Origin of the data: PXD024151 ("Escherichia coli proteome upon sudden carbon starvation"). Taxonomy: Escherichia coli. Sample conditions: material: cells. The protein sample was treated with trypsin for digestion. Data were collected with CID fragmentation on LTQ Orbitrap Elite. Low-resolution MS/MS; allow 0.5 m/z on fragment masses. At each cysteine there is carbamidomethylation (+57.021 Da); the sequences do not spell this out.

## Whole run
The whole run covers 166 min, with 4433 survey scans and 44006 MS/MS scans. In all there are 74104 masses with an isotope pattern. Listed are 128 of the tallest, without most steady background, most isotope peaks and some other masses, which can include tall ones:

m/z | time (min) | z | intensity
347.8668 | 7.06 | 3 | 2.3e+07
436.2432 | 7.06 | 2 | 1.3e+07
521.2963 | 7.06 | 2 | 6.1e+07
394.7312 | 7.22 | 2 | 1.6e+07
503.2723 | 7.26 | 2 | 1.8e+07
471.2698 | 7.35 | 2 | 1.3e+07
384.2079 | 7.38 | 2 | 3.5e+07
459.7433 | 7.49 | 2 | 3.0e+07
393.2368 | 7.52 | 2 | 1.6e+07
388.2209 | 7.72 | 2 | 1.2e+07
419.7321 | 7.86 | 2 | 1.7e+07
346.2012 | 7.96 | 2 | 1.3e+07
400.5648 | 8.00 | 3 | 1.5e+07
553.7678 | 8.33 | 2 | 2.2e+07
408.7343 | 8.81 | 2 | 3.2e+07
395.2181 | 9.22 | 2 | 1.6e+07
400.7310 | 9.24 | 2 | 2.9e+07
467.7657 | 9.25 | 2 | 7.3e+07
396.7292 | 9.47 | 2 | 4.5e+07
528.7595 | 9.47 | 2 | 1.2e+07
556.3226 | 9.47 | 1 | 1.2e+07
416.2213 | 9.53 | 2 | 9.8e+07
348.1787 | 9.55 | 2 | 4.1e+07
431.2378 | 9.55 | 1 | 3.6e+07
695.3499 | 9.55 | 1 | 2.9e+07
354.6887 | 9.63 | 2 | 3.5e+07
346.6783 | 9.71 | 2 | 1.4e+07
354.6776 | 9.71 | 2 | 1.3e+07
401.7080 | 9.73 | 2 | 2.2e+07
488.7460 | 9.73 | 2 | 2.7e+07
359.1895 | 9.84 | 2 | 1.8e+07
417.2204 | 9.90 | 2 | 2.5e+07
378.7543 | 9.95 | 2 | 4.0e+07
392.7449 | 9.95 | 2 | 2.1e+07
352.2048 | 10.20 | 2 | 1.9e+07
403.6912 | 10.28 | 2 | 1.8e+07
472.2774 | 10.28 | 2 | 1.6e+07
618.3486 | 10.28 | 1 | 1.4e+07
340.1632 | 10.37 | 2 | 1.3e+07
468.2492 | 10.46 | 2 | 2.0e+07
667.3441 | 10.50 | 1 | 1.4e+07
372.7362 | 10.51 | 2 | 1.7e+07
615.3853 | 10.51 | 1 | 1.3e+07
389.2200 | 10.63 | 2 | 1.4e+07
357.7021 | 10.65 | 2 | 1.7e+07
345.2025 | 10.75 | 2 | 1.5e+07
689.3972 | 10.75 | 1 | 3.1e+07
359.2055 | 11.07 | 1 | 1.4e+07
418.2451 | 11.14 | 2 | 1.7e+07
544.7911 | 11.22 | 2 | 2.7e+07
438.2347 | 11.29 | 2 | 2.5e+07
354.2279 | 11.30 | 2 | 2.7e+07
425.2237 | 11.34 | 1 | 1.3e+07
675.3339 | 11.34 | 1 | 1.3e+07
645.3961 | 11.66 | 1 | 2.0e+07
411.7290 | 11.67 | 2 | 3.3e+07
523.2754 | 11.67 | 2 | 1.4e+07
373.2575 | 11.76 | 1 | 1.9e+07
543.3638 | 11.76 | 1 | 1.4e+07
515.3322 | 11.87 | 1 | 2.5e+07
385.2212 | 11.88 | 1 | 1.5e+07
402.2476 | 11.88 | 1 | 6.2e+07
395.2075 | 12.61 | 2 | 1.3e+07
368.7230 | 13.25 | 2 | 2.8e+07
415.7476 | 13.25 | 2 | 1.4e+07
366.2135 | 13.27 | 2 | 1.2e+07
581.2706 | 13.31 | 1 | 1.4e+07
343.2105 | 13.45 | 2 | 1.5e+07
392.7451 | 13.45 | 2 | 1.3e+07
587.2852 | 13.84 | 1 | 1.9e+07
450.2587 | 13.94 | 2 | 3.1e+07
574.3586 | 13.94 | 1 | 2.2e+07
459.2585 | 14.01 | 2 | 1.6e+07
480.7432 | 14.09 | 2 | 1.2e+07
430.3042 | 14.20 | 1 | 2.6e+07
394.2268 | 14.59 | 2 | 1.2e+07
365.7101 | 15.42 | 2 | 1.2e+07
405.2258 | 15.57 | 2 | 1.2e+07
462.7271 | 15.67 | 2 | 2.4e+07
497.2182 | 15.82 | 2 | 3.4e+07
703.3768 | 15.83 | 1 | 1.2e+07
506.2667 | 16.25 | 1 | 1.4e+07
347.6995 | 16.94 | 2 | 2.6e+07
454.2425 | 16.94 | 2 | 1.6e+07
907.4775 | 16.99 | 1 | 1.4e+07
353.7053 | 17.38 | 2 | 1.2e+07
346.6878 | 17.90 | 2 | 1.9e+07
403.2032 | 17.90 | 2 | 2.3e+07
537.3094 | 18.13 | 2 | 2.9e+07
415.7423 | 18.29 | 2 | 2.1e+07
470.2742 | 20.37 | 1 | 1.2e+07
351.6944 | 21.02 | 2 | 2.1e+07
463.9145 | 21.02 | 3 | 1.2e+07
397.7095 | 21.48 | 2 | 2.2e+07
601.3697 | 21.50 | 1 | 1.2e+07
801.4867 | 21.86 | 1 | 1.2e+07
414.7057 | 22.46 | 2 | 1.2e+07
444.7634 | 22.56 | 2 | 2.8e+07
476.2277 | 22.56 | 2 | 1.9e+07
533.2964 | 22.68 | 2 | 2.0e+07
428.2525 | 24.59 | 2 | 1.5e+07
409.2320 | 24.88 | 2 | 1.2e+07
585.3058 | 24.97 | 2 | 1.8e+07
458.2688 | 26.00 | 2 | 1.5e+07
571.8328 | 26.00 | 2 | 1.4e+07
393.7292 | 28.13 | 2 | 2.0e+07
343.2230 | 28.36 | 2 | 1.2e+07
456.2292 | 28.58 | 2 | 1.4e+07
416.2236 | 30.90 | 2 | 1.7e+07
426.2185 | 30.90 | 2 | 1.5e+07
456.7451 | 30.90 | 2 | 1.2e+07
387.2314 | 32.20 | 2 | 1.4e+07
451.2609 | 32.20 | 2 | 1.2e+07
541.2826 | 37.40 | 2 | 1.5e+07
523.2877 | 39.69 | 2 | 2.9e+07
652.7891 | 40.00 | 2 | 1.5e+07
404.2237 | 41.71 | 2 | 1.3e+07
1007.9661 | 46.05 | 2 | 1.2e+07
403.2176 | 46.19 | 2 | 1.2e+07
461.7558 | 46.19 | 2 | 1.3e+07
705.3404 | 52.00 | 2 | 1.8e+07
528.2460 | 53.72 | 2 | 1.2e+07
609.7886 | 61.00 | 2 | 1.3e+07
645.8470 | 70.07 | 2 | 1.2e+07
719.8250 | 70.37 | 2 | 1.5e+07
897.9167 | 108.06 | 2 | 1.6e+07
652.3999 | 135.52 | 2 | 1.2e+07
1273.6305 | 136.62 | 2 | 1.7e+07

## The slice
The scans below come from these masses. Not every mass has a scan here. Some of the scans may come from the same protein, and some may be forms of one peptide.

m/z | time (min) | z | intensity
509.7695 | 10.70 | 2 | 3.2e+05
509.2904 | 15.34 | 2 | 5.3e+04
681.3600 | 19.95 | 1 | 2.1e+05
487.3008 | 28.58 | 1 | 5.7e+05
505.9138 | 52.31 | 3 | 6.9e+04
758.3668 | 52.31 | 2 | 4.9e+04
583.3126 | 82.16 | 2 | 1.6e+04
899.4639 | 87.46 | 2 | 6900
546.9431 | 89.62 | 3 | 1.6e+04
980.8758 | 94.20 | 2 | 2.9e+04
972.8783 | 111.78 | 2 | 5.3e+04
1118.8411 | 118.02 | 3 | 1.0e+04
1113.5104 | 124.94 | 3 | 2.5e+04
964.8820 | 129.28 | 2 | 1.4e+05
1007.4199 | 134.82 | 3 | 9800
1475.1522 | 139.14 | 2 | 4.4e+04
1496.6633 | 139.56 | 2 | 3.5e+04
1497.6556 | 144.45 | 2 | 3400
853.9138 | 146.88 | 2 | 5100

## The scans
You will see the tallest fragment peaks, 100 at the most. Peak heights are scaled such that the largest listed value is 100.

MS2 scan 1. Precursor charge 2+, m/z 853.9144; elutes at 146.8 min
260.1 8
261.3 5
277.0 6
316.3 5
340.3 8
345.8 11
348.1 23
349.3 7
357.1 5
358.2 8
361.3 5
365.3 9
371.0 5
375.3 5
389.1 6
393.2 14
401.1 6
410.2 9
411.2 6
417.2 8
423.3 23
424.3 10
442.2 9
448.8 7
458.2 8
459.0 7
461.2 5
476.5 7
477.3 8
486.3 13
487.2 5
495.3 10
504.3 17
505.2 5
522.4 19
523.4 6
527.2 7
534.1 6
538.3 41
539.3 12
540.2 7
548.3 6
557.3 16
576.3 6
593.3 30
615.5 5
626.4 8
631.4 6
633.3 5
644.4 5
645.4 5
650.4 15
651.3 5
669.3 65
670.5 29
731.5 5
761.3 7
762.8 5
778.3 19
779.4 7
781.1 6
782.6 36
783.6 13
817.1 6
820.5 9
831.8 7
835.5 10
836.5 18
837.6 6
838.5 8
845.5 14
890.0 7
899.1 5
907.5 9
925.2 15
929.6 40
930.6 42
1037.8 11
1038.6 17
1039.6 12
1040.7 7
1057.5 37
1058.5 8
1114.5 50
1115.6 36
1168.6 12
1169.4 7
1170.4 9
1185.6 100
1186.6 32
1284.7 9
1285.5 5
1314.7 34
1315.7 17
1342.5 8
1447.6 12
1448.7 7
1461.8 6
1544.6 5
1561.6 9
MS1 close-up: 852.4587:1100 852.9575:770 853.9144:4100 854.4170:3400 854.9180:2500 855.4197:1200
Explained peaks: 260.1 [y2 +LK], 423.3 [y3 +Y], 538.3 [y4 +D], 669.3 [y5 +M], 782.6 [y6 +I], 929.6 [y7 +F], 1057.5 [y8 +Q], 1114.5 [y9 +G], 1185.6 [y10 +A], 1314.7 [y11 +E], 1461.8 [y12 +F], 731.5 [y12^2+], 393.2 [b4], 522.4 [b5 +E], 593.3 [b6 +A], 650.4 [b7 +G], 778.3 [b8 +Q], 925.2 [b9 +F], 1038.6 [b10 +I], 1284.7 [b12 +MD], 1447.6 [b13 +Y], 1168.6 [y10-NH3], 375.3 [b4-H2O], 504.3 [b5-H2O], 761.3 [b8-NH3], 907.5 [b9-H2O], 365.3 [a4], 505.2 [b5-H2O 13C], 523.4 [b5 13C], 539.3 [y4 13C], 670.5 [y5 13C], 779.4 [b8 13C], 783.6 [y6 13C], 1039.6 [b10 13C], 1058.5 [y8 13C], 1115.6 [y9 13C], 1186.6 [y10 13C], 1285.5 [b12 13C], 1315.7 [y11 13C], 1448.7 [b13 13C]
Possible sequences:
- SSAFEAGQFIMDYLK | 0.99

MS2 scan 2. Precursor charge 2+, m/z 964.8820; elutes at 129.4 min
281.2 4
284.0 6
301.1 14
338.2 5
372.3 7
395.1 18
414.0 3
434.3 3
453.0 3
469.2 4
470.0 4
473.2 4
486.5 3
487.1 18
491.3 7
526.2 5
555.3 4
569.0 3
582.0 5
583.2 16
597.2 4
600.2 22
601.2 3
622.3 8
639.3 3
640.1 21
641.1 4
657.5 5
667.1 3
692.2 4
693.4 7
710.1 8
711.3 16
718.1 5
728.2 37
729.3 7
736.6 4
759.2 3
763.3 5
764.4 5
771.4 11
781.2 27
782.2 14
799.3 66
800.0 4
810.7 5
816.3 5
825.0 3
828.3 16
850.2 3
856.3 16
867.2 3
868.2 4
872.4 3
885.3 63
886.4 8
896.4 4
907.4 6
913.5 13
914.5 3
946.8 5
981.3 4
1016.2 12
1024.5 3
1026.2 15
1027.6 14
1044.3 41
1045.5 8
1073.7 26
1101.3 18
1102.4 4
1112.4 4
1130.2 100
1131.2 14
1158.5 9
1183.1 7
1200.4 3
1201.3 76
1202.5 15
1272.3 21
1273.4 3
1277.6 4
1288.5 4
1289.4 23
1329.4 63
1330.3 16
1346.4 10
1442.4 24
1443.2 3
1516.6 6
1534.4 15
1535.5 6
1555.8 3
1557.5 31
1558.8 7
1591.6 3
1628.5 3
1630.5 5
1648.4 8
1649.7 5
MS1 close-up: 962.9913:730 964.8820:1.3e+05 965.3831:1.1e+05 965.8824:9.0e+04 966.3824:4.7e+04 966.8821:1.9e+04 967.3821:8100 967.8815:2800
Explained peaks: 338.2 [y3 +GMM], 395.1 [y4 +G], 526.2 [y5 +M], 640.1 [y7 +GG], 885.3 [y10 +GGM], 1016.2 [y11 +M], 1130.2 [y13 +GG], 1201.3 [y14 +A], 1272.3 [y15 +A], 1329.4 [y16 +G], 1442.4 [y17 +L], 1557.5 [y18 +D], 1628.5 [y19 +A], 301.1 [b3 +NDA], 487.1 [b5 +AD], 600.2 [b6 +L], 728.2 [b8 +GA], 799.3 [b9 +A], 856.3 [b10 +G], 913.5 [b11 +G], 1044.3 [b12 +M], 1101.3 [b13 +G], 1158.5 [b14 +G], 1289.4 [b15 +M], 1346.4 [b16 +G], 1534.4 [b18 +GM], 1591.6 [b19 +G], 867.2 [y10-H2O], 868.2 [y10-NH3], 284.0 [b3-NH3], 469.2 [b5-H2O], 639.3 [b7-H2O], 711.3 [b8-NH3], 781.2 [b9-H2O], 1516.6 [b18-H2O], 1630.5 [b20-H2O], 583.2 [b6-NH3 or y6], 771.4 [a9 or y8], 828.3 [y9 or a10], 601.2 [b6 13C], 641.1 [y7 13C], 729.3 [b8 13C], 886.4 [y10 13C], 914.5 [b11 13C], 1045.5 [b12 13C], 1102.4 [b13 13C], 1131.2 [y13 13C], 1202.5 [y14 13C], 1273.4 [y15 13C], 1330.3 [y16 13C], 1535.5 [b18 13C]
Possible sequences:
- NDAADLGAAGGMGGMGGMGGMM | 0.99

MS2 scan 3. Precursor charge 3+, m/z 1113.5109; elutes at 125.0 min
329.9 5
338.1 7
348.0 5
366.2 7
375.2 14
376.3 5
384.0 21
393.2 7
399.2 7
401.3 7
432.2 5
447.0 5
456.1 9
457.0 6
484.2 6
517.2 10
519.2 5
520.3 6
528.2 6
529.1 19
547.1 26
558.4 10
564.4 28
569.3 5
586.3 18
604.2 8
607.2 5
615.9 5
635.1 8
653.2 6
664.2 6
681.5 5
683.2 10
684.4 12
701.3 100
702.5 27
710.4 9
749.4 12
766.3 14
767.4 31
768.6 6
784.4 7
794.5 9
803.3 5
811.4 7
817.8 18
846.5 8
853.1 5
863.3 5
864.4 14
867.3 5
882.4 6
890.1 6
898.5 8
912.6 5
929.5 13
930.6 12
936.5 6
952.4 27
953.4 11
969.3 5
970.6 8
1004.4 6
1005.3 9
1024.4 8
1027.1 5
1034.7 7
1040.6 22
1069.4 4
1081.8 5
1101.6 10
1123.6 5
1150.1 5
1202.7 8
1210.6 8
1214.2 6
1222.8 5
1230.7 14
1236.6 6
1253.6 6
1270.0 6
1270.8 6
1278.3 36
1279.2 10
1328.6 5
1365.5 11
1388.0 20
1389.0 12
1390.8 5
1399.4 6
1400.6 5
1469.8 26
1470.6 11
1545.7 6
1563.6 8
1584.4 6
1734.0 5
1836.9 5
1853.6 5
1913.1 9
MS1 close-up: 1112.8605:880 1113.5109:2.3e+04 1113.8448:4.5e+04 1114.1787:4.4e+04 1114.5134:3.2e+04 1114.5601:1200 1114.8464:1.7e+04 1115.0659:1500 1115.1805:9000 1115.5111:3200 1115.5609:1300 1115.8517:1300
Explained peaks: 375.2 [y3 +VTR], 701.3 [y6 +PTK], 929.5 [y8 +LD], 1230.7 [y11 +MGI], 615.9 [y11^2+], 970.6 [y17^2+], 1150.1 [y20^2+ +TEE], 767.4 [y20^3+], 1278.3 [y23^2+ +NAA], 1388.0 [y25^2+ +GY], 1469.8 [y26^2+ +Y], 401.3 [b5], 564.4 [b6 +Y], 784.4 [b8 +GY], 898.5 [b9 +N], 969.3 [b10 +A], 1040.6 [b11 +A], 867.3 [b17^2+], 586.3 [y5-H2O], 547.1 [b6-NH3], 766.3 [b8-H2O], 952.4 [b10-NH3], 684.4 [y6-NH3 or y18-H2O^3+], 376.3 [y3 13C], 953.4 [b10-NH3 13C]
Possible sequences:
- GGDGNYGYNAATEEYGNM[Oxidation]IDMGILDPTKVTR | 0.85

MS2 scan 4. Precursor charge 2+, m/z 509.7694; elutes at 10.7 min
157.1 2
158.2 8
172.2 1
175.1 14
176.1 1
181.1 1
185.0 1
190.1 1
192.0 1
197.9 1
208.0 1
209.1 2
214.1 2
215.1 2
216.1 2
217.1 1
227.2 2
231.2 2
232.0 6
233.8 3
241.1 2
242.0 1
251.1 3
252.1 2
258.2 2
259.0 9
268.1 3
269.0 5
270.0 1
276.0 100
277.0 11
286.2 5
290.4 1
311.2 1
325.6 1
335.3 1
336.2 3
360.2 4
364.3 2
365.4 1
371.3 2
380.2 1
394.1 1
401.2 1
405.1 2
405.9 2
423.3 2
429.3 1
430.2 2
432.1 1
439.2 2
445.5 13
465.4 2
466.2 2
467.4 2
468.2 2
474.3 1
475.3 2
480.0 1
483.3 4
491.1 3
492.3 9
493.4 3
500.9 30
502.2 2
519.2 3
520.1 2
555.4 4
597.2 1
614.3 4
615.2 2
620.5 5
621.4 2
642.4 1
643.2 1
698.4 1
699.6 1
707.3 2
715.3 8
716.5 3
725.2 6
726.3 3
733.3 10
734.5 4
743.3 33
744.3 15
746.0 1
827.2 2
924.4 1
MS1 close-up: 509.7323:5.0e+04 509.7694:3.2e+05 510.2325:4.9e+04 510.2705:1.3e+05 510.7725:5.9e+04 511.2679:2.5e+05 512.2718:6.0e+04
Explained peaks: 175.1 [y1 +R], 276.0 [y2 +T], 519.2 [y4 +NE], 733.3 [y6 +LT], 445.5 [y7^2+ +R], 286.2 [b2 +ER], 614.3 [b5 +LTN], 743.3 [b6 +E], 158.2 [y1-NH3], 259.0 [y2-NH3], 268.1 [b2-H2O], 269.0 [b2-NH3], 483.3 [b4-NH3], 725.2 [b6-H2O], 715.3 [y6-H2O or a6], 500.9 [precursor-H2O^2+], 520.1 [y4 13C], 615.2 [b5 13C], 734.5 [y6 13C], 744.3 [b6 13C]
Possible sequences:
- ERLTNETR | 0.99

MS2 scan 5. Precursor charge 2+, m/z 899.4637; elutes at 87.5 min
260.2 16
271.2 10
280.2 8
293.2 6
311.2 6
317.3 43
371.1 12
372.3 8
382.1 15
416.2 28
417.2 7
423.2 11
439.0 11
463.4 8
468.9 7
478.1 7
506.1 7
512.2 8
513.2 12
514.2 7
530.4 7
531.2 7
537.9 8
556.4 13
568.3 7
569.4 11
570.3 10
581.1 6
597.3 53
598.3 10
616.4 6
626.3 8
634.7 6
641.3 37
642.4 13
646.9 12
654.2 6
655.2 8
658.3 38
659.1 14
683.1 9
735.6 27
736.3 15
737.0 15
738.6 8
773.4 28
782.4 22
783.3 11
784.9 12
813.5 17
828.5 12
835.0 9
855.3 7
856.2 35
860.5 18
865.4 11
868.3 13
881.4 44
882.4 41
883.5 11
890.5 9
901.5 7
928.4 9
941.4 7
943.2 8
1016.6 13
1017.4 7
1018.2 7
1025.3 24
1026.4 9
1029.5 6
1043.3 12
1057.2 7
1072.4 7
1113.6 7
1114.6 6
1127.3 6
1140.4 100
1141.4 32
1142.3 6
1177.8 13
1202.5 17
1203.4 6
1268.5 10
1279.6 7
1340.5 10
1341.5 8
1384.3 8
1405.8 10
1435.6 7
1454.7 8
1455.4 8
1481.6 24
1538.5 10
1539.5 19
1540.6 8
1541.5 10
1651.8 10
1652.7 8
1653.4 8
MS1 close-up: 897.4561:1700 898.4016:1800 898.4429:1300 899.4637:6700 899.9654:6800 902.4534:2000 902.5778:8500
Explained peaks: 260.2 [y2 +IK], 317.3 [y3 +G], 416.2 [y4 +V], 530.4 [y5 +N], 658.3 [y6 +Q], 773.4 [y7 +D], 1016.6 [y9 +NE], 597.3 [b5], 654.2 [b6 +G], 782.4 [b7 +Q], 1025.3 [b9 +NE], 1140.4 [b10 +D], 1268.5 [b11 +Q], 1481.6 [b13 +NV], 1538.5 [b14 +G], 1651.8 [b15 +I], 512.2 [y5-H2O], 641.3 [y6-NH3], 423.2 [b4-H2O], 626.3 [a6], 513.2 [y5-NH3 or b9^2+], 890.5 [precursor-H2O^2+], 417.2 [y4 13C], 598.3 [b5 13C], 642.4 [y6-NH3 13C], 783.3 [b7 13C], 1017.4 [y9 13C], 1026.4 [b9 13C], 1141.4 [b10 13C], 1652.7 [b15 13C]
Possible sequences:
- [Formyl]-LADLRGQNEDQNVGIK | 0.85

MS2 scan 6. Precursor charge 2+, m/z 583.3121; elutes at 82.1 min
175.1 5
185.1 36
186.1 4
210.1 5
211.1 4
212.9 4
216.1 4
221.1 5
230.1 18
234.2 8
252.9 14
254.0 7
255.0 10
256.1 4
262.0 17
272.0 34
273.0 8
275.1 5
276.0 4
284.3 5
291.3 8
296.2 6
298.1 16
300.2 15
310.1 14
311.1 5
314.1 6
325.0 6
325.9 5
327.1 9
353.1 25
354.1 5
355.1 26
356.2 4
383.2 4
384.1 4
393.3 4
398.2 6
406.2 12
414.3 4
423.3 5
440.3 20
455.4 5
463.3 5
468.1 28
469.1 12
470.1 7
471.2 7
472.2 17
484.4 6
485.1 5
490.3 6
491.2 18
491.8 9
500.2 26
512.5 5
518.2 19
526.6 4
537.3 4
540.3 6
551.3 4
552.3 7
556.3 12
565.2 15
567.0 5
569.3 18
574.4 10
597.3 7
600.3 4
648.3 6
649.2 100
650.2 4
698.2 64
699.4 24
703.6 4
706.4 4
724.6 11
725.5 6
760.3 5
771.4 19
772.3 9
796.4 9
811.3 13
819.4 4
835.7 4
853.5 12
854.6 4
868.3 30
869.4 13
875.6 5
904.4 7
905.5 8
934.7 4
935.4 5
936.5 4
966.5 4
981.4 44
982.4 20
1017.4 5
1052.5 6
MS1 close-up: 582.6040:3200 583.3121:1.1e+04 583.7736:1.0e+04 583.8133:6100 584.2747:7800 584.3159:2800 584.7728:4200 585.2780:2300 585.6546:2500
Explained peaks: 234.2 [y2 +SK], 569.3 [y5 +YDG], 698.2 [y6 +E], 811.3 [y7 +I], 868.3 [y8 +G], 981.4 [y9 +L], 491.2 [y9^2+], 1052.5 [y10 +A], 185.1 [b2 +IA], 298.1 [b3 +L], 355.1 [b4 +G], 468.1 [b5 +I], 597.3 [b6 +E], 760.3 [b7 +Y], 216.1 [y2-H2O], 327.1 [a4], 440.3 [a5], 904.4 [a9], 406.2 [y4 or y7^2+], 574.4 [precursor-H2O^2+], 356.2 [b4 13C], 869.4 [y8 13C], 982.4 [y9 13C]
Possible sequences:
- IALGIEYDGSK | 0.99

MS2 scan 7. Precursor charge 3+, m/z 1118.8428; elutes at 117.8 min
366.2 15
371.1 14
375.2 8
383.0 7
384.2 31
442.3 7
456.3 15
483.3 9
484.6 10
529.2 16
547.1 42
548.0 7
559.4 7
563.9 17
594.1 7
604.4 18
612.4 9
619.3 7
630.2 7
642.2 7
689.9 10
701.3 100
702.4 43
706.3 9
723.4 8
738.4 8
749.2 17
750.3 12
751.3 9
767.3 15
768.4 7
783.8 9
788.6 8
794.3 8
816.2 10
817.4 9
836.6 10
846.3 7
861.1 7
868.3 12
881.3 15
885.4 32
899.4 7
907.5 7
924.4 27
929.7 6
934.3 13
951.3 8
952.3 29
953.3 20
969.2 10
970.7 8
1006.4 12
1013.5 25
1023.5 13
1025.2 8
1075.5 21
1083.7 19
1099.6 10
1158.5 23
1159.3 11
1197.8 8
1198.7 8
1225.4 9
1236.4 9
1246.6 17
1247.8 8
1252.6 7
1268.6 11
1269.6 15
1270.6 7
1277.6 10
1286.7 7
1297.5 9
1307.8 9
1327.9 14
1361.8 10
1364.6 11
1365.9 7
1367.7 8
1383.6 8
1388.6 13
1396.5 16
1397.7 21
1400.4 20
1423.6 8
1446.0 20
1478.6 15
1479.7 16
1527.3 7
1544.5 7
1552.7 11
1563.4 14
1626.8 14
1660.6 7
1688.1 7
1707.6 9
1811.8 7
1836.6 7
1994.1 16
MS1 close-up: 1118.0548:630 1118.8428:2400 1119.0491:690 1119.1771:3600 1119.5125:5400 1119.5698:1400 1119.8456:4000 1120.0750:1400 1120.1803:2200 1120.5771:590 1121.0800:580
Compared with scan 3, the neutral mass is about 16.00 Da heavier. Recurring here: that scan's b6, b10, y3, y6 and y8. Moved by the same mass, divided by the ion's charge: that scan's y11 to 1246.6, y20^2+ to 1158.5, y25^2+ to 1396.5.
Explained peaks: 375.2 [y3 +VTR], 604.4 [y5 +TK], 701.3 [y6 +P], 816.2 [y7 +D], 929.7 [y8 +L], 1099.6 [y10 +GI], 1246.6 [y11 +M[Oxidation]], 1361.8 [y12 +D], 868.3 [y15^2+ +NM[Oxidation]I], 1158.5 [y20^2+], 1367.7 [y24^2+], 1396.5 [y25^2+ +G], 1563.4 [y28^2+ +GNY], 563.9 [b6], 969.2 [b10], 1327.9 [b25^2+], 383.0 [b5-H2O], 384.2 [b5-NH3], 547.1 [b6-NH3], 767.3 [b8-NH3], 881.3 [b9-NH3], 951.3 [b10-H2O], 952.3 [b10-NH3], 1544.5 [b15-H2O], 548.0 [b6-NH3 13C], 702.4 [y6 13C], 768.4 [b8-NH3 13C], 953.3 [b10-NH3 13C], 1247.8 [y11 13C]
Possible sequences:
- GGDGNYGYNAATEEYGNM[Oxidation]IDM[Oxidation]GILDPTKVTR | 0.99

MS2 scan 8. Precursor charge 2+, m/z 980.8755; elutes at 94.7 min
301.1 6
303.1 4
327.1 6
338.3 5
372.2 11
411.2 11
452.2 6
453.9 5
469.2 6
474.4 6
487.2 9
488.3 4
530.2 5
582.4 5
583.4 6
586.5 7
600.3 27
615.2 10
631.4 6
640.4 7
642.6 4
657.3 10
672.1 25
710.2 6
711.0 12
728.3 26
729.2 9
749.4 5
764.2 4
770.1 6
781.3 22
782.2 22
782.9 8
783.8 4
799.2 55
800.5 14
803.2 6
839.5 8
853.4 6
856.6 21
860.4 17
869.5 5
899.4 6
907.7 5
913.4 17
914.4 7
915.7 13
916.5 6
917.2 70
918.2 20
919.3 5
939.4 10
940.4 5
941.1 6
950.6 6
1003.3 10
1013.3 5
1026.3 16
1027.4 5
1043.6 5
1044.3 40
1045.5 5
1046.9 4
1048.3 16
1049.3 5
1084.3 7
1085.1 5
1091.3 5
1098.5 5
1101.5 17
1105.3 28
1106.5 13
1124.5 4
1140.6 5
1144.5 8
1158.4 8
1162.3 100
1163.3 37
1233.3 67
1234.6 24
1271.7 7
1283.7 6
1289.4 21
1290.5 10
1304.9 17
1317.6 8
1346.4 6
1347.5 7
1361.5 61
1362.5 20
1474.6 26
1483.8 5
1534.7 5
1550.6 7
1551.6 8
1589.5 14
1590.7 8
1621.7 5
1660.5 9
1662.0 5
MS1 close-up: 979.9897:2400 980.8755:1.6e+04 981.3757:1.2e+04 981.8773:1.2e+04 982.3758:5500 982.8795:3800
Relative to scan 2, the neutral mass is about 31.99 Da heavier. The peaks in common include that scan's b9, b10, b11, b12, b13, b14, b15 and b16. Moved by the same mass: that scan's y7 to 672.1, y10 to 917.2, y11 to 1048.3, y13 to 1162.3, y14 to 1233.3.
Explained peaks: 411.2 [y4], 615.2 [y6 +GM[Oxidation]], 672.1 [y7 +G], 803.2 [y8 +M], 860.4 [y9 +G], 917.2 [y10 +G], 1048.3 [y11 +M], 1105.3 [y12 +G], 1162.3 [y13 +G], 1233.3 [y14 +A], 1361.5 [y16 +GA], 1474.6 [y17 +L], 1589.5 [y18 +D], 1660.5 [y19 +A], 301.1 [b3 +NDA], 372.2 [b4 +A], 487.2 [b5 +D], 600.3 [b6 +L], 657.3 [b7 +G], 728.3 [b8 +A], 799.2 [b9 +A], 856.6 [b10 +G], 913.4 [b11 +G], 1044.3 [b12 +M], 1101.5 [b13 +G], 1158.4 [b14 +G], 1289.4 [b15 +M], 1346.4 [b16 +G], 1550.6 [b18 +GM[Oxidation]], 469.2 [b5-H2O], 582.4 [b6-H2O], 583.4 [b6-NH3], 710.2 [b8-H2O], 781.3 [b9-H2O], 782.2 [b9-NH3], 839.5 [b10-NH3], 1026.3 [b12-H2O], 1084.3 [b13-NH3], 729.2 [b8 13C], 914.4 [b11 13C], 918.2 [y10 13C], 1045.5 [b12 13C], 1049.3 [y11 13C], 1163.3 [y13 13C], 1290.5 [b15 13C], 1347.5 [b16 13C], 1362.5 [y16 13C], 1590.7 [y18 13C]
Possible sequences:
- NDAADLGAAGGMGGMGGM[Oxidation]GGM[Oxidation]M | 0.80
- NDAADLGAAGGMGGMGGM[Oxidation]GGMM[Oxidation] | 0.15
These differ only in where the modification sits.

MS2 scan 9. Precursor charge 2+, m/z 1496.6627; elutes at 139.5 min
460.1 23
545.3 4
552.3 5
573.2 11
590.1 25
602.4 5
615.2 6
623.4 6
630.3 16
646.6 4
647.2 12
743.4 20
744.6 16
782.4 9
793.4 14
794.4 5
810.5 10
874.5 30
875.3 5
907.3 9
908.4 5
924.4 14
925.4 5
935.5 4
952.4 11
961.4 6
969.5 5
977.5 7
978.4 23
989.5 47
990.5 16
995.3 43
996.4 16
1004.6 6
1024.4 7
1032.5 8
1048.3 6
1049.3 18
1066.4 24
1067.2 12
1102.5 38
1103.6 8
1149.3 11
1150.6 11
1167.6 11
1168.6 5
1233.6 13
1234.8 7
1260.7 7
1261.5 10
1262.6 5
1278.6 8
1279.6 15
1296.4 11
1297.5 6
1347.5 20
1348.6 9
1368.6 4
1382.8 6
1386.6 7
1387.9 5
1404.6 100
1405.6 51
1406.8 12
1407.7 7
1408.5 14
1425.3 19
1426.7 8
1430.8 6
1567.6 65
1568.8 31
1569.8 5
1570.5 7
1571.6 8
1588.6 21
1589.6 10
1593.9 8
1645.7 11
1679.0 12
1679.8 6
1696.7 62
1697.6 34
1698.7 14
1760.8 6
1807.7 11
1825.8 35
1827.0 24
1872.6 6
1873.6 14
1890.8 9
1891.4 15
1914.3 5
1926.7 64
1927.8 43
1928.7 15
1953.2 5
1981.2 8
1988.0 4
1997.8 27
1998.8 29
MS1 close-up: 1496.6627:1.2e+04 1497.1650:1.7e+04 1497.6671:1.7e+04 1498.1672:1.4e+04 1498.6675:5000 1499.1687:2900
Explained peaks: nothing assigned
Possible sequences: no peptide assigned

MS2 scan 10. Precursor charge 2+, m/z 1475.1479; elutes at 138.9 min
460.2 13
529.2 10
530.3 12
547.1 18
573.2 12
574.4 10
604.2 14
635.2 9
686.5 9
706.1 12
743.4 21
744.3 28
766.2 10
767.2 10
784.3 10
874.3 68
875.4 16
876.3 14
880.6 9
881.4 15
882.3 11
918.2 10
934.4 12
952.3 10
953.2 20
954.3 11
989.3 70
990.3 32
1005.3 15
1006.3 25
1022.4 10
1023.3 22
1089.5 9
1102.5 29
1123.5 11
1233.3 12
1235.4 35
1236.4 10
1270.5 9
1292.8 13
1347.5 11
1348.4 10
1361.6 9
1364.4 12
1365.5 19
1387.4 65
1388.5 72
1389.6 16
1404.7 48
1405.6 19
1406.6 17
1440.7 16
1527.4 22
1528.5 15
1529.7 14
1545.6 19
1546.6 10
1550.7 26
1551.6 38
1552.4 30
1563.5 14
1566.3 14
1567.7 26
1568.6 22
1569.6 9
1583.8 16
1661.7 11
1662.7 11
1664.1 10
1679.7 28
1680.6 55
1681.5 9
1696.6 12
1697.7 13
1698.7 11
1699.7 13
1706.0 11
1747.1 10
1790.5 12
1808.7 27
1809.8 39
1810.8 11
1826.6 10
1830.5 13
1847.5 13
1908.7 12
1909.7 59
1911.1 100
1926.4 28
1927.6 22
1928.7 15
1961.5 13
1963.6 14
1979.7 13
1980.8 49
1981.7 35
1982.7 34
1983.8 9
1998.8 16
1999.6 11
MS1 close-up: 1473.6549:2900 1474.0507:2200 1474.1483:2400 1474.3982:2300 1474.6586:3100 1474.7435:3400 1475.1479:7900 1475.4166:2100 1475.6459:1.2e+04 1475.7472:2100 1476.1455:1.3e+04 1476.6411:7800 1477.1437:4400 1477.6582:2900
Explained peaks: 460.2 [y4], 573.2 [y5 +L], 686.5 [y6 +I], 743.4 [y7 +G], 874.3 [y8 +M], 989.3 [y9 +D], 1102.5 [y10 +I], 1233.3 [y11 +M], 1347.5 [y12 +N], 1404.7 [y13 +G], 1567.7 [y14 +Y], 1696.6 [y15 +E], 881.4 [b9], 952.3 [b10 +A], 1023.3 [b11 +A], 1545.6 [b15], 1847.5 [b18 +GNM], 1679.7 [y15-NH3], 1808.7 [y16-NH3], 1908.7 [y17-H2O], 1980.8 [y18-NH3], 547.1 [b6-NH3], 604.2 [b7-NH3], 766.2 [b8-H2O], 934.4 [b10-H2O], 1005.3 [b11-H2O], 1006.3 [b11-NH3], 1235.4 [b13-H2O], 1364.4 [b14-H2O], 1527.4 [b15-H2O], 1830.5 [b18-NH3], 784.3 [b8 or y14^2+], 875.4 [y8 13C], 990.3 [y9 13C], 1348.4 [y12 13C], 1405.6 [y13 13C], 1528.5 [b15-H2O 13C], 1546.6 [b15 13C], 1568.6 [y14 13C], 1697.7 [y15 13C], 1981.7 [y18-NH3 13C]
Possible sequences:
- GGDGNYGYN[Ammonia-loss]AATEEYGNMIDMGILDPTK | 0.15
- GGDGN[Ammonia-loss]YGYNAATEEYGNMIDMGILDPTK | 0.10
These differ only in where the modification sits.

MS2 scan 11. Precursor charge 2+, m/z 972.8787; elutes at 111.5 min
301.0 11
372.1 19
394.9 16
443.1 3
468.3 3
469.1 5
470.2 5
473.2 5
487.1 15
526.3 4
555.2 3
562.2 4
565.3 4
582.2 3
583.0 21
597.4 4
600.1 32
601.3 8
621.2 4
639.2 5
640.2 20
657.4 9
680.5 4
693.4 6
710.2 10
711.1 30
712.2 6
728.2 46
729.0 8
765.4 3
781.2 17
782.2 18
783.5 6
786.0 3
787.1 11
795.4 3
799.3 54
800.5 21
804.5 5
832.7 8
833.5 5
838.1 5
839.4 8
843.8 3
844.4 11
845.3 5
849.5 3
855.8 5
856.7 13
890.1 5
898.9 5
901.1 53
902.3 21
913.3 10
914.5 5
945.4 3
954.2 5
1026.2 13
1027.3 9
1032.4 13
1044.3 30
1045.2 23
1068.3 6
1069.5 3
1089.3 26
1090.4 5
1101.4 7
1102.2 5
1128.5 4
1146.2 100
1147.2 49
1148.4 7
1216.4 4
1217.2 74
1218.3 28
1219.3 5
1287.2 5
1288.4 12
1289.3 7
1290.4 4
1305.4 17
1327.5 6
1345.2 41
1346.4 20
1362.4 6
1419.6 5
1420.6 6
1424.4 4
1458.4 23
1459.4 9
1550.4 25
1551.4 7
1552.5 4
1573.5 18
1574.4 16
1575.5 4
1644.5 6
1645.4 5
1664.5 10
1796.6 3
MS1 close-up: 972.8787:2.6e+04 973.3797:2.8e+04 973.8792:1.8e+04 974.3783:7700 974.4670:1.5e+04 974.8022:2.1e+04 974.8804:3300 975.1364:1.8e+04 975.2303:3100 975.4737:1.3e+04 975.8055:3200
Compared with scan 2, this peptide measures about 15.99 Da heavier. The peaks in common include scan 2's b5, b6, b8, b9, b11, b12, b13 and y4. Shifted by that mass: scan 2's b15 to 1305.4, b16 to 1362.4, b18 to 1550.4, y10 to 901.1, y11 to 1032.4.
Explained peaks: 394.9 [y4], 583.0 [y6 +GM], 787.1 [y8 +M[Oxidation]G], 901.1 [y10 +GG], 1032.4 [y11 +M], 1089.3 [y12 +G], 1146.2 [y13 +G], 1217.2 [y14 +A], 1345.2 [y16 +GA], 1458.4 [y17 +L], 1573.5 [y18 +D], 1644.5 [y19 +A], 301.0 [b3 +NDA], 372.1 [b4 +A], 487.1 [b5 +D], 600.1 [b6 +L], 728.2 [b8 +GA], 799.3 [b9 +A], 913.3 [b11 +GG], 1044.3 [b12 +M], 1101.4 [b13 +G], 1305.4 [b15 +GM[Oxidation]], 1362.4 [b16 +G], 1419.6 [b17 +G], 1550.4 [b18 +M], 1664.5 [b20 +GG], 469.1 [b5-H2O], 582.2 [b6-H2O], 639.2 [b7-H2O], 710.2 [b8-H2O], 711.1 [b8-NH3], 781.2 [b9-H2O], 782.2 [b9-NH3], 838.1 [b10-H2O], 1026.2 [b12-H2O], 640.2 [y7 or b7-NH3], 1288.4 [y15 or b15-NH3], 601.3 [b6 13C], 712.2 [b8-NH3 13C], 729.0 [b8 13C], 902.3 [y10 13C], 914.5 [b11 13C], 1027.3 [b12-H2O 13C], 1045.2 [b12 13C], 1090.4 [y12 13C], 1147.2 [y13 13C], 1218.3 [y14 13C], 1346.4 [y16 13C], 1459.4 [y17 13C], 1551.4 [b18 13C], 1574.4 [y18 13C], 1645.4 [y19 13C]
Possible sequences:
- NDAADLGAAGGMGGM[Oxidation]GGMGGMM | 0.99

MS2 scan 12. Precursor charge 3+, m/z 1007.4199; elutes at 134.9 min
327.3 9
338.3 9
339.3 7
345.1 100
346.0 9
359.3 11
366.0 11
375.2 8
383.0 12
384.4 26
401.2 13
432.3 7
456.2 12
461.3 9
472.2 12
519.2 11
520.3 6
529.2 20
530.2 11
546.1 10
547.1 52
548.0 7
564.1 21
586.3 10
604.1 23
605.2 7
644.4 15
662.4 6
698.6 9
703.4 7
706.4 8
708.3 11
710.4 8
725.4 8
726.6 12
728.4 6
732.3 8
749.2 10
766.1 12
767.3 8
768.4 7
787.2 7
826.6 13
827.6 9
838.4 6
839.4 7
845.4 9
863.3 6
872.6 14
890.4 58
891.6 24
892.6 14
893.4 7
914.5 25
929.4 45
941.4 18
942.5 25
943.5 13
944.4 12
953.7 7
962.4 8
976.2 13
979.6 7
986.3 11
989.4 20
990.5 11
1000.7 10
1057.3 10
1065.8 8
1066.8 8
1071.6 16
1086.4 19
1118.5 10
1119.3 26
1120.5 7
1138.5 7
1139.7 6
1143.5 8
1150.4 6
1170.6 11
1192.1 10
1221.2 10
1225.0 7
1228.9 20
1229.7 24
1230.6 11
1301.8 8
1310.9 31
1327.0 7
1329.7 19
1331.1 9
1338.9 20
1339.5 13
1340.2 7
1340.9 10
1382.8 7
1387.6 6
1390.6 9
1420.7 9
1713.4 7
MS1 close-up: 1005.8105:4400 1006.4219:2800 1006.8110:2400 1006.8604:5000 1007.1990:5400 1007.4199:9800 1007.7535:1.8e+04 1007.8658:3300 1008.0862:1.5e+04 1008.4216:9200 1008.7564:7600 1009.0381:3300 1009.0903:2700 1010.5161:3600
Explained peaks: 345.1 [y3 +PTK], 890.4 [y8], 1118.5 [y10 +ID], 1420.7 [y13 +GNM], 1119.3 [y20^2+], 1228.9 [y22^2+ +GY], 1310.9 [y23^2+ +Y], 401.2 [b5], 564.1 [b6 +Y], 1065.8 [b20^2+], 1338.9 [b25^2+], 725.4 [y7-H2O], 383.0 [b5-H2O], 546.1 [b6-H2O], 547.1 [b6-NH3], 604.1 [b7-NH3], 766.1 [b8-H2O], 548.0 [b6-NH3 13C], 605.2 [b7-NH3 13C], 891.6 [y8 13C]
Possible sequences:
- GGDGNYGYNAATEEYGNMIDM[Oxidation]GILDPTK and a calcium ion in place of two protons (+37.947 Da), position not fixed by the fragments | 0.35

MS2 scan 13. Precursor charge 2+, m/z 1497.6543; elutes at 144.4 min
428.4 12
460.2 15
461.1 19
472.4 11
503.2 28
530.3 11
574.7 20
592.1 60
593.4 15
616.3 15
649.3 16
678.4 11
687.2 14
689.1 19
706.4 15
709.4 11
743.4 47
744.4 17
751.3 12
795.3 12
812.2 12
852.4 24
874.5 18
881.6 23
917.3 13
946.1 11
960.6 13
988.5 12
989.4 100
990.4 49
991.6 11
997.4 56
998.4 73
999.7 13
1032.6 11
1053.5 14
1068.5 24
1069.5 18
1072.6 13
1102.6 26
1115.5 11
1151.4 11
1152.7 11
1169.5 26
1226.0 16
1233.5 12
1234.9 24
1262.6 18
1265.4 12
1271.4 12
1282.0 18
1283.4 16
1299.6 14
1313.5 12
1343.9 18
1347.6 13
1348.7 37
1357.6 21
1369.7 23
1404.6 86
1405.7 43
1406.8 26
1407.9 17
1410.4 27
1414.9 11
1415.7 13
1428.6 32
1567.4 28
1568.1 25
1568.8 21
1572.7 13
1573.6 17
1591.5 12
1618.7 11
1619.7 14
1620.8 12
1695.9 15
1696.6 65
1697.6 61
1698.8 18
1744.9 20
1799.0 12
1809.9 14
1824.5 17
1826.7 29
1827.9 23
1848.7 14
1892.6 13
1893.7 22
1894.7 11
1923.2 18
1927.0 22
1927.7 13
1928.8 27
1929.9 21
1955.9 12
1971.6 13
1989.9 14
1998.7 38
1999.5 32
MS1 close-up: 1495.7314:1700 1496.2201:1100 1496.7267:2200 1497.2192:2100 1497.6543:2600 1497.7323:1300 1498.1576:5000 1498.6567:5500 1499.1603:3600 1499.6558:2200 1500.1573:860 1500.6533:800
Explained peaks: 460.2 [y4], 743.4 [y7 +GIL], 874.5 [y8 +M], 989.4 [y9 +D], 1102.6 [y10 +I], 1233.5 [y11 +M], 1347.6 [y12 +N], 1404.6 [y13 +G], 1696.6 [y15 +EY], 1927.0 [y17 +TE], 592.1 [b6], 649.3 [b7 +G], 812.2 [b8 +Y], 997.4 [b10 +NA], 1068.5 [b11 +A], 1169.5 [b12 +T], 1892.6 [b18], 795.3 [b8-NH3], 1151.4 [b12-H2O], 1410.4 [b14-NH3], 1572.7 [b15-H2O], 1573.6 [b15-NH3], 744.4 [y7 13C], 990.4 [y9 13C], 1069.5 [b11 13C], 1405.7 [y13 13C], 1697.6 [y15 13C]
Possible sequences:
- [Formyl]-GGDGNYGYNAATEEYGNMIDMGILDPTK | 0.85

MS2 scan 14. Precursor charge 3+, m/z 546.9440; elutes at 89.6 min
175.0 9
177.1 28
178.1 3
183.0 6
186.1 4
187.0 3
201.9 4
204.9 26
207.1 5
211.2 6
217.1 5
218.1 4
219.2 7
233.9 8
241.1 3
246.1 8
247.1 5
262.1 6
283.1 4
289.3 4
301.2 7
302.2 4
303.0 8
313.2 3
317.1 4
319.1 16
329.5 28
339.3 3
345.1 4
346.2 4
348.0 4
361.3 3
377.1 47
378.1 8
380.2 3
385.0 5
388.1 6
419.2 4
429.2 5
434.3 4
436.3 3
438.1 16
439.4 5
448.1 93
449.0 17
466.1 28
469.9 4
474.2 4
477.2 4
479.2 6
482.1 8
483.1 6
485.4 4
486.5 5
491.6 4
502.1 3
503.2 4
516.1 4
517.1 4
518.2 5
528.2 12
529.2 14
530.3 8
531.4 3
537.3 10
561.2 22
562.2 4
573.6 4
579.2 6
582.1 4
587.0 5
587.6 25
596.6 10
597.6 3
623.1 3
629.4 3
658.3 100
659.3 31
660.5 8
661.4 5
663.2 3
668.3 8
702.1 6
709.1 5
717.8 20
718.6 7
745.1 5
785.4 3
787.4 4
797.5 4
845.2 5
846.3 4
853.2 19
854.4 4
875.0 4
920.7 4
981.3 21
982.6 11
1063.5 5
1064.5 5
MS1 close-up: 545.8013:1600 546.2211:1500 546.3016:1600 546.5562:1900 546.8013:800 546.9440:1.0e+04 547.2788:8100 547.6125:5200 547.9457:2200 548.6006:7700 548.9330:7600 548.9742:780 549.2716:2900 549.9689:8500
Explained peaks: 175.0 [y1 +R], 246.1 [y2 +A], 377.1 [y3 +M], 448.1 [y4 +A], 561.2 [y5 +L], 658.3 [y6 +P], 329.5 [y6^2+], 717.8 [y13^2+], 528.2 [y14^3+ +F], 204.9 [b2 +GF], 319.1 [b3 +N], 466.1 [b4 +F], 668.3 [b6 +SD], 853.2 [b8 +GK], 981.3 [b9 +Q], 596.6 [b11^2+ +PL], 177.1 [a2], 438.1 [a4], 378.1 [y3 13C], 449.0 [y4 13C], 562.2 [y5 13C], 659.3 [y6 13C], 854.4 [b8 13C]
Possible sequences:
- GFNFSDGKQPLAMAR | 0.99

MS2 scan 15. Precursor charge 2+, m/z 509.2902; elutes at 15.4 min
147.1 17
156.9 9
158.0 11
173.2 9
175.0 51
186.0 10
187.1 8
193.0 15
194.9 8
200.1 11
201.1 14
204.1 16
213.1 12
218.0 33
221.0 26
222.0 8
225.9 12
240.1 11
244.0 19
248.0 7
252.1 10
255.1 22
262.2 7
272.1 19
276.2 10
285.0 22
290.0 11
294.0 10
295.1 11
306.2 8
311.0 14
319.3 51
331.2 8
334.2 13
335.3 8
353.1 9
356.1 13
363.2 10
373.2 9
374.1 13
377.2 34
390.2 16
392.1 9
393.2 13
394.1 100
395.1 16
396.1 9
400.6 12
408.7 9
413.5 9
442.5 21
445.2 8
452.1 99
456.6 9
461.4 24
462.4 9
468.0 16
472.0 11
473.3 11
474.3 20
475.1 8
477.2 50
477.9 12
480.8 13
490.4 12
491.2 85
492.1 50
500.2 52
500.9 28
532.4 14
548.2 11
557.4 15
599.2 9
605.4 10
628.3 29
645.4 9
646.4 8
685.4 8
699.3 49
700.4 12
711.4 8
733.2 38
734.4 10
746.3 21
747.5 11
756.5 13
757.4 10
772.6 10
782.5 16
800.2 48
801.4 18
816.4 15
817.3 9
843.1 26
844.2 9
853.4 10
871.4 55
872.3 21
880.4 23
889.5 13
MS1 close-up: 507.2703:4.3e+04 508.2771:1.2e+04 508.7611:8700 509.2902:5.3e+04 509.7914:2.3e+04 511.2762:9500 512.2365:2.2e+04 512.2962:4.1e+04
Explained peaks: 147.1 [y1 +K], 218.0 [y2 +A], 319.3 [y3 +T], 390.2 [y4 +A], 461.4 [y5 +A], 532.4 [y6 +A], 645.4 [y7 +L], 746.3 [y8 +T], 452.1 [y9^2+ +R], 272.1 [b2 +DR], 628.3 [b6], 699.3 [b7 +A], 800.2 [b8 +T], 871.4 [b9 +A], 255.1 [b2-NH3], 356.1 [b3-NH3], 853.4 [b9-H2O], 244.0 [a2], 373.2 [b3 or y4-NH3], 500.2 [precursor-H2O^2+], 462.4 [y5 13C], 700.4 [b7 13C], 872.3 [b9 13C]
Possible sequences:
- DRTLAAATAK | 0.99

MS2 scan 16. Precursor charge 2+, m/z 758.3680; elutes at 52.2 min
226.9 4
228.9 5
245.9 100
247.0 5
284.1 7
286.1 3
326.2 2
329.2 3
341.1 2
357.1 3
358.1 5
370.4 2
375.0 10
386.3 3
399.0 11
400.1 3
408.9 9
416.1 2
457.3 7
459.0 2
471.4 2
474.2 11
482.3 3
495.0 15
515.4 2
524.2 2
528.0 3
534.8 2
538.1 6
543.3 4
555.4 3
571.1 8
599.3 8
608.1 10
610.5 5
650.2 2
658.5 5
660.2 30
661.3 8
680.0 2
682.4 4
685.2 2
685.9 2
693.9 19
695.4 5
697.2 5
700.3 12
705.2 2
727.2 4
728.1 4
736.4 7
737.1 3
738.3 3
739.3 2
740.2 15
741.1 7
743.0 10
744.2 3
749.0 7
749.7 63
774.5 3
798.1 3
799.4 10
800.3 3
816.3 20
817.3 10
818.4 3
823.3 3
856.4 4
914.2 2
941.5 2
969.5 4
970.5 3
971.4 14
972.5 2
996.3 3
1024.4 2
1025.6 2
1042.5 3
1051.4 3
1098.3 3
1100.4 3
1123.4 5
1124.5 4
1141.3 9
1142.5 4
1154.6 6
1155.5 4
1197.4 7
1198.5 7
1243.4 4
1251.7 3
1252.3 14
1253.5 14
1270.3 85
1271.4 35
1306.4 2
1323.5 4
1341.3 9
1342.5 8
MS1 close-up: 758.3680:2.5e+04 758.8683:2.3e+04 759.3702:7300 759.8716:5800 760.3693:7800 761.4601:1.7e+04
Explained peaks: 245.9 [y2 +AR], 375.0 [y3 +E], 474.2 [y4 +V], 660.2 [y5 +W], 816.3 [y6 +R], 408.9 [y6^2+], 495.0 [y8^2+ +GD], 608.1 [y10^2+ +PE], 693.9 [y12^2+ +AT], 399.0 [b4], 528.0 [b5 +E], 700.3 [b7 +GD], 1141.3 [b10 +RWV], 571.1 [b10^2+], 1270.3 [b11 +E], 1341.3 [b12 +A], 357.1 [y3-H2O], 358.1 [y3-NH3], 799.4 [y6-NH3], 971.4 [y8-NH3], 1100.4 [y9-NH3], 1197.4 [y10-NH3], 284.1 [b3-H2O], 1024.4 [b9-H2O], 1123.4 [b10-H2O], 1252.3 [b11-H2O], 1253.5 [b11-NH3], 1323.5 [b12-H2O], 400.1 [b4 13C], 661.3 [y5 13C], 800.3 [y6-NH3 13C], 817.3 [y6 13C], 972.5 [y8-NH3 13C], 1271.4 [b11 13C], 1342.5 [b12 13C]
Possible sequences:
- EATPEGDRWVEAR | 0.99

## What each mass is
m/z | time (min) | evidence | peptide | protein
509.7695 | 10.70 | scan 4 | ERLTNETR | pntA
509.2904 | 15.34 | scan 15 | DRTLAAATAK | truA
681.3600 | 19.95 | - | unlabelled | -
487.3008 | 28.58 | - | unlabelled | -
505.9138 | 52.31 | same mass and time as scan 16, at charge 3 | EATPEGDRWVEAR | moaE
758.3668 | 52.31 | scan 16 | EATPEGDRWVEAR | moaE
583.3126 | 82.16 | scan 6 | IALGIEYDGSK | truA
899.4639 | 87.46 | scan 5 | [Formyl]-LADLRGQNEDQNVGIK | groEL
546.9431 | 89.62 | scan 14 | GFNFSDGKQPLAMAR | fhuD
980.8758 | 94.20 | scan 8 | NDAADLGAAGGMGGMGGM[Oxidation]GGM[Oxidation]M (site uncertain) | groEL
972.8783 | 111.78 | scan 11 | NDAADLGAAGGMGGM[Oxidation]GGMGGMM | groEL
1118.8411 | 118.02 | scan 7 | GGDGNYGYNAATEEYGNM[Oxidation]IDM[Oxidation]GILDPTKVTR | groEL
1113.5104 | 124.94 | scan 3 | GGDGNYGYNAATEEYGNM[Oxidation]IDMGILDPTKVTR | groEL
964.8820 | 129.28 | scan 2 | NDAADLGAAGGMGGMGGMGGMM | groEL
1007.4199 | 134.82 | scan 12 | GGDGNYGYNAATEEYGNMIDM[Oxidation]GILDPTK + a calcium ion in place of two protons (+37.947 Da) (site open) (only a guess) | groEL, if the peptide is right
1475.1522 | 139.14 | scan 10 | GGDGNYGYN[Ammonia-loss]AATEEYGNMIDMGILDPTK (only a guess) | groEL, if the peptide is right
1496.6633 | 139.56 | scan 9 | unlabelled | -
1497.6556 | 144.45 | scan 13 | [Formyl]-GGDGNYGYNAATEEYGNMIDMGILDPTK | groEL
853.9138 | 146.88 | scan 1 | SSAFEAGQFIMDYLK | moaE

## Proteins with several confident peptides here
- Scans 1 and 16: 2 peptides of Molybdopterin synthase catalytic subunit (moaE, P30749). These scans cover residues 105-119 and 128-140 of its 150 residues.
- Scans 2, 3, 5, 7, 8, 11 and 13: 4 peptides of Chaperonin GroEL (groEL, P0A6F7). These scans cover residues 426-441, 471-501 and 527-548 of its 548 residues. Scans 10 and 12 may belong here too.
- Scans 6 and 15: 2 peptides of tRNA pseudouridine synthase A (truA, P65845). These scans cover residues 12-22 and 232-241 of its 270 residues.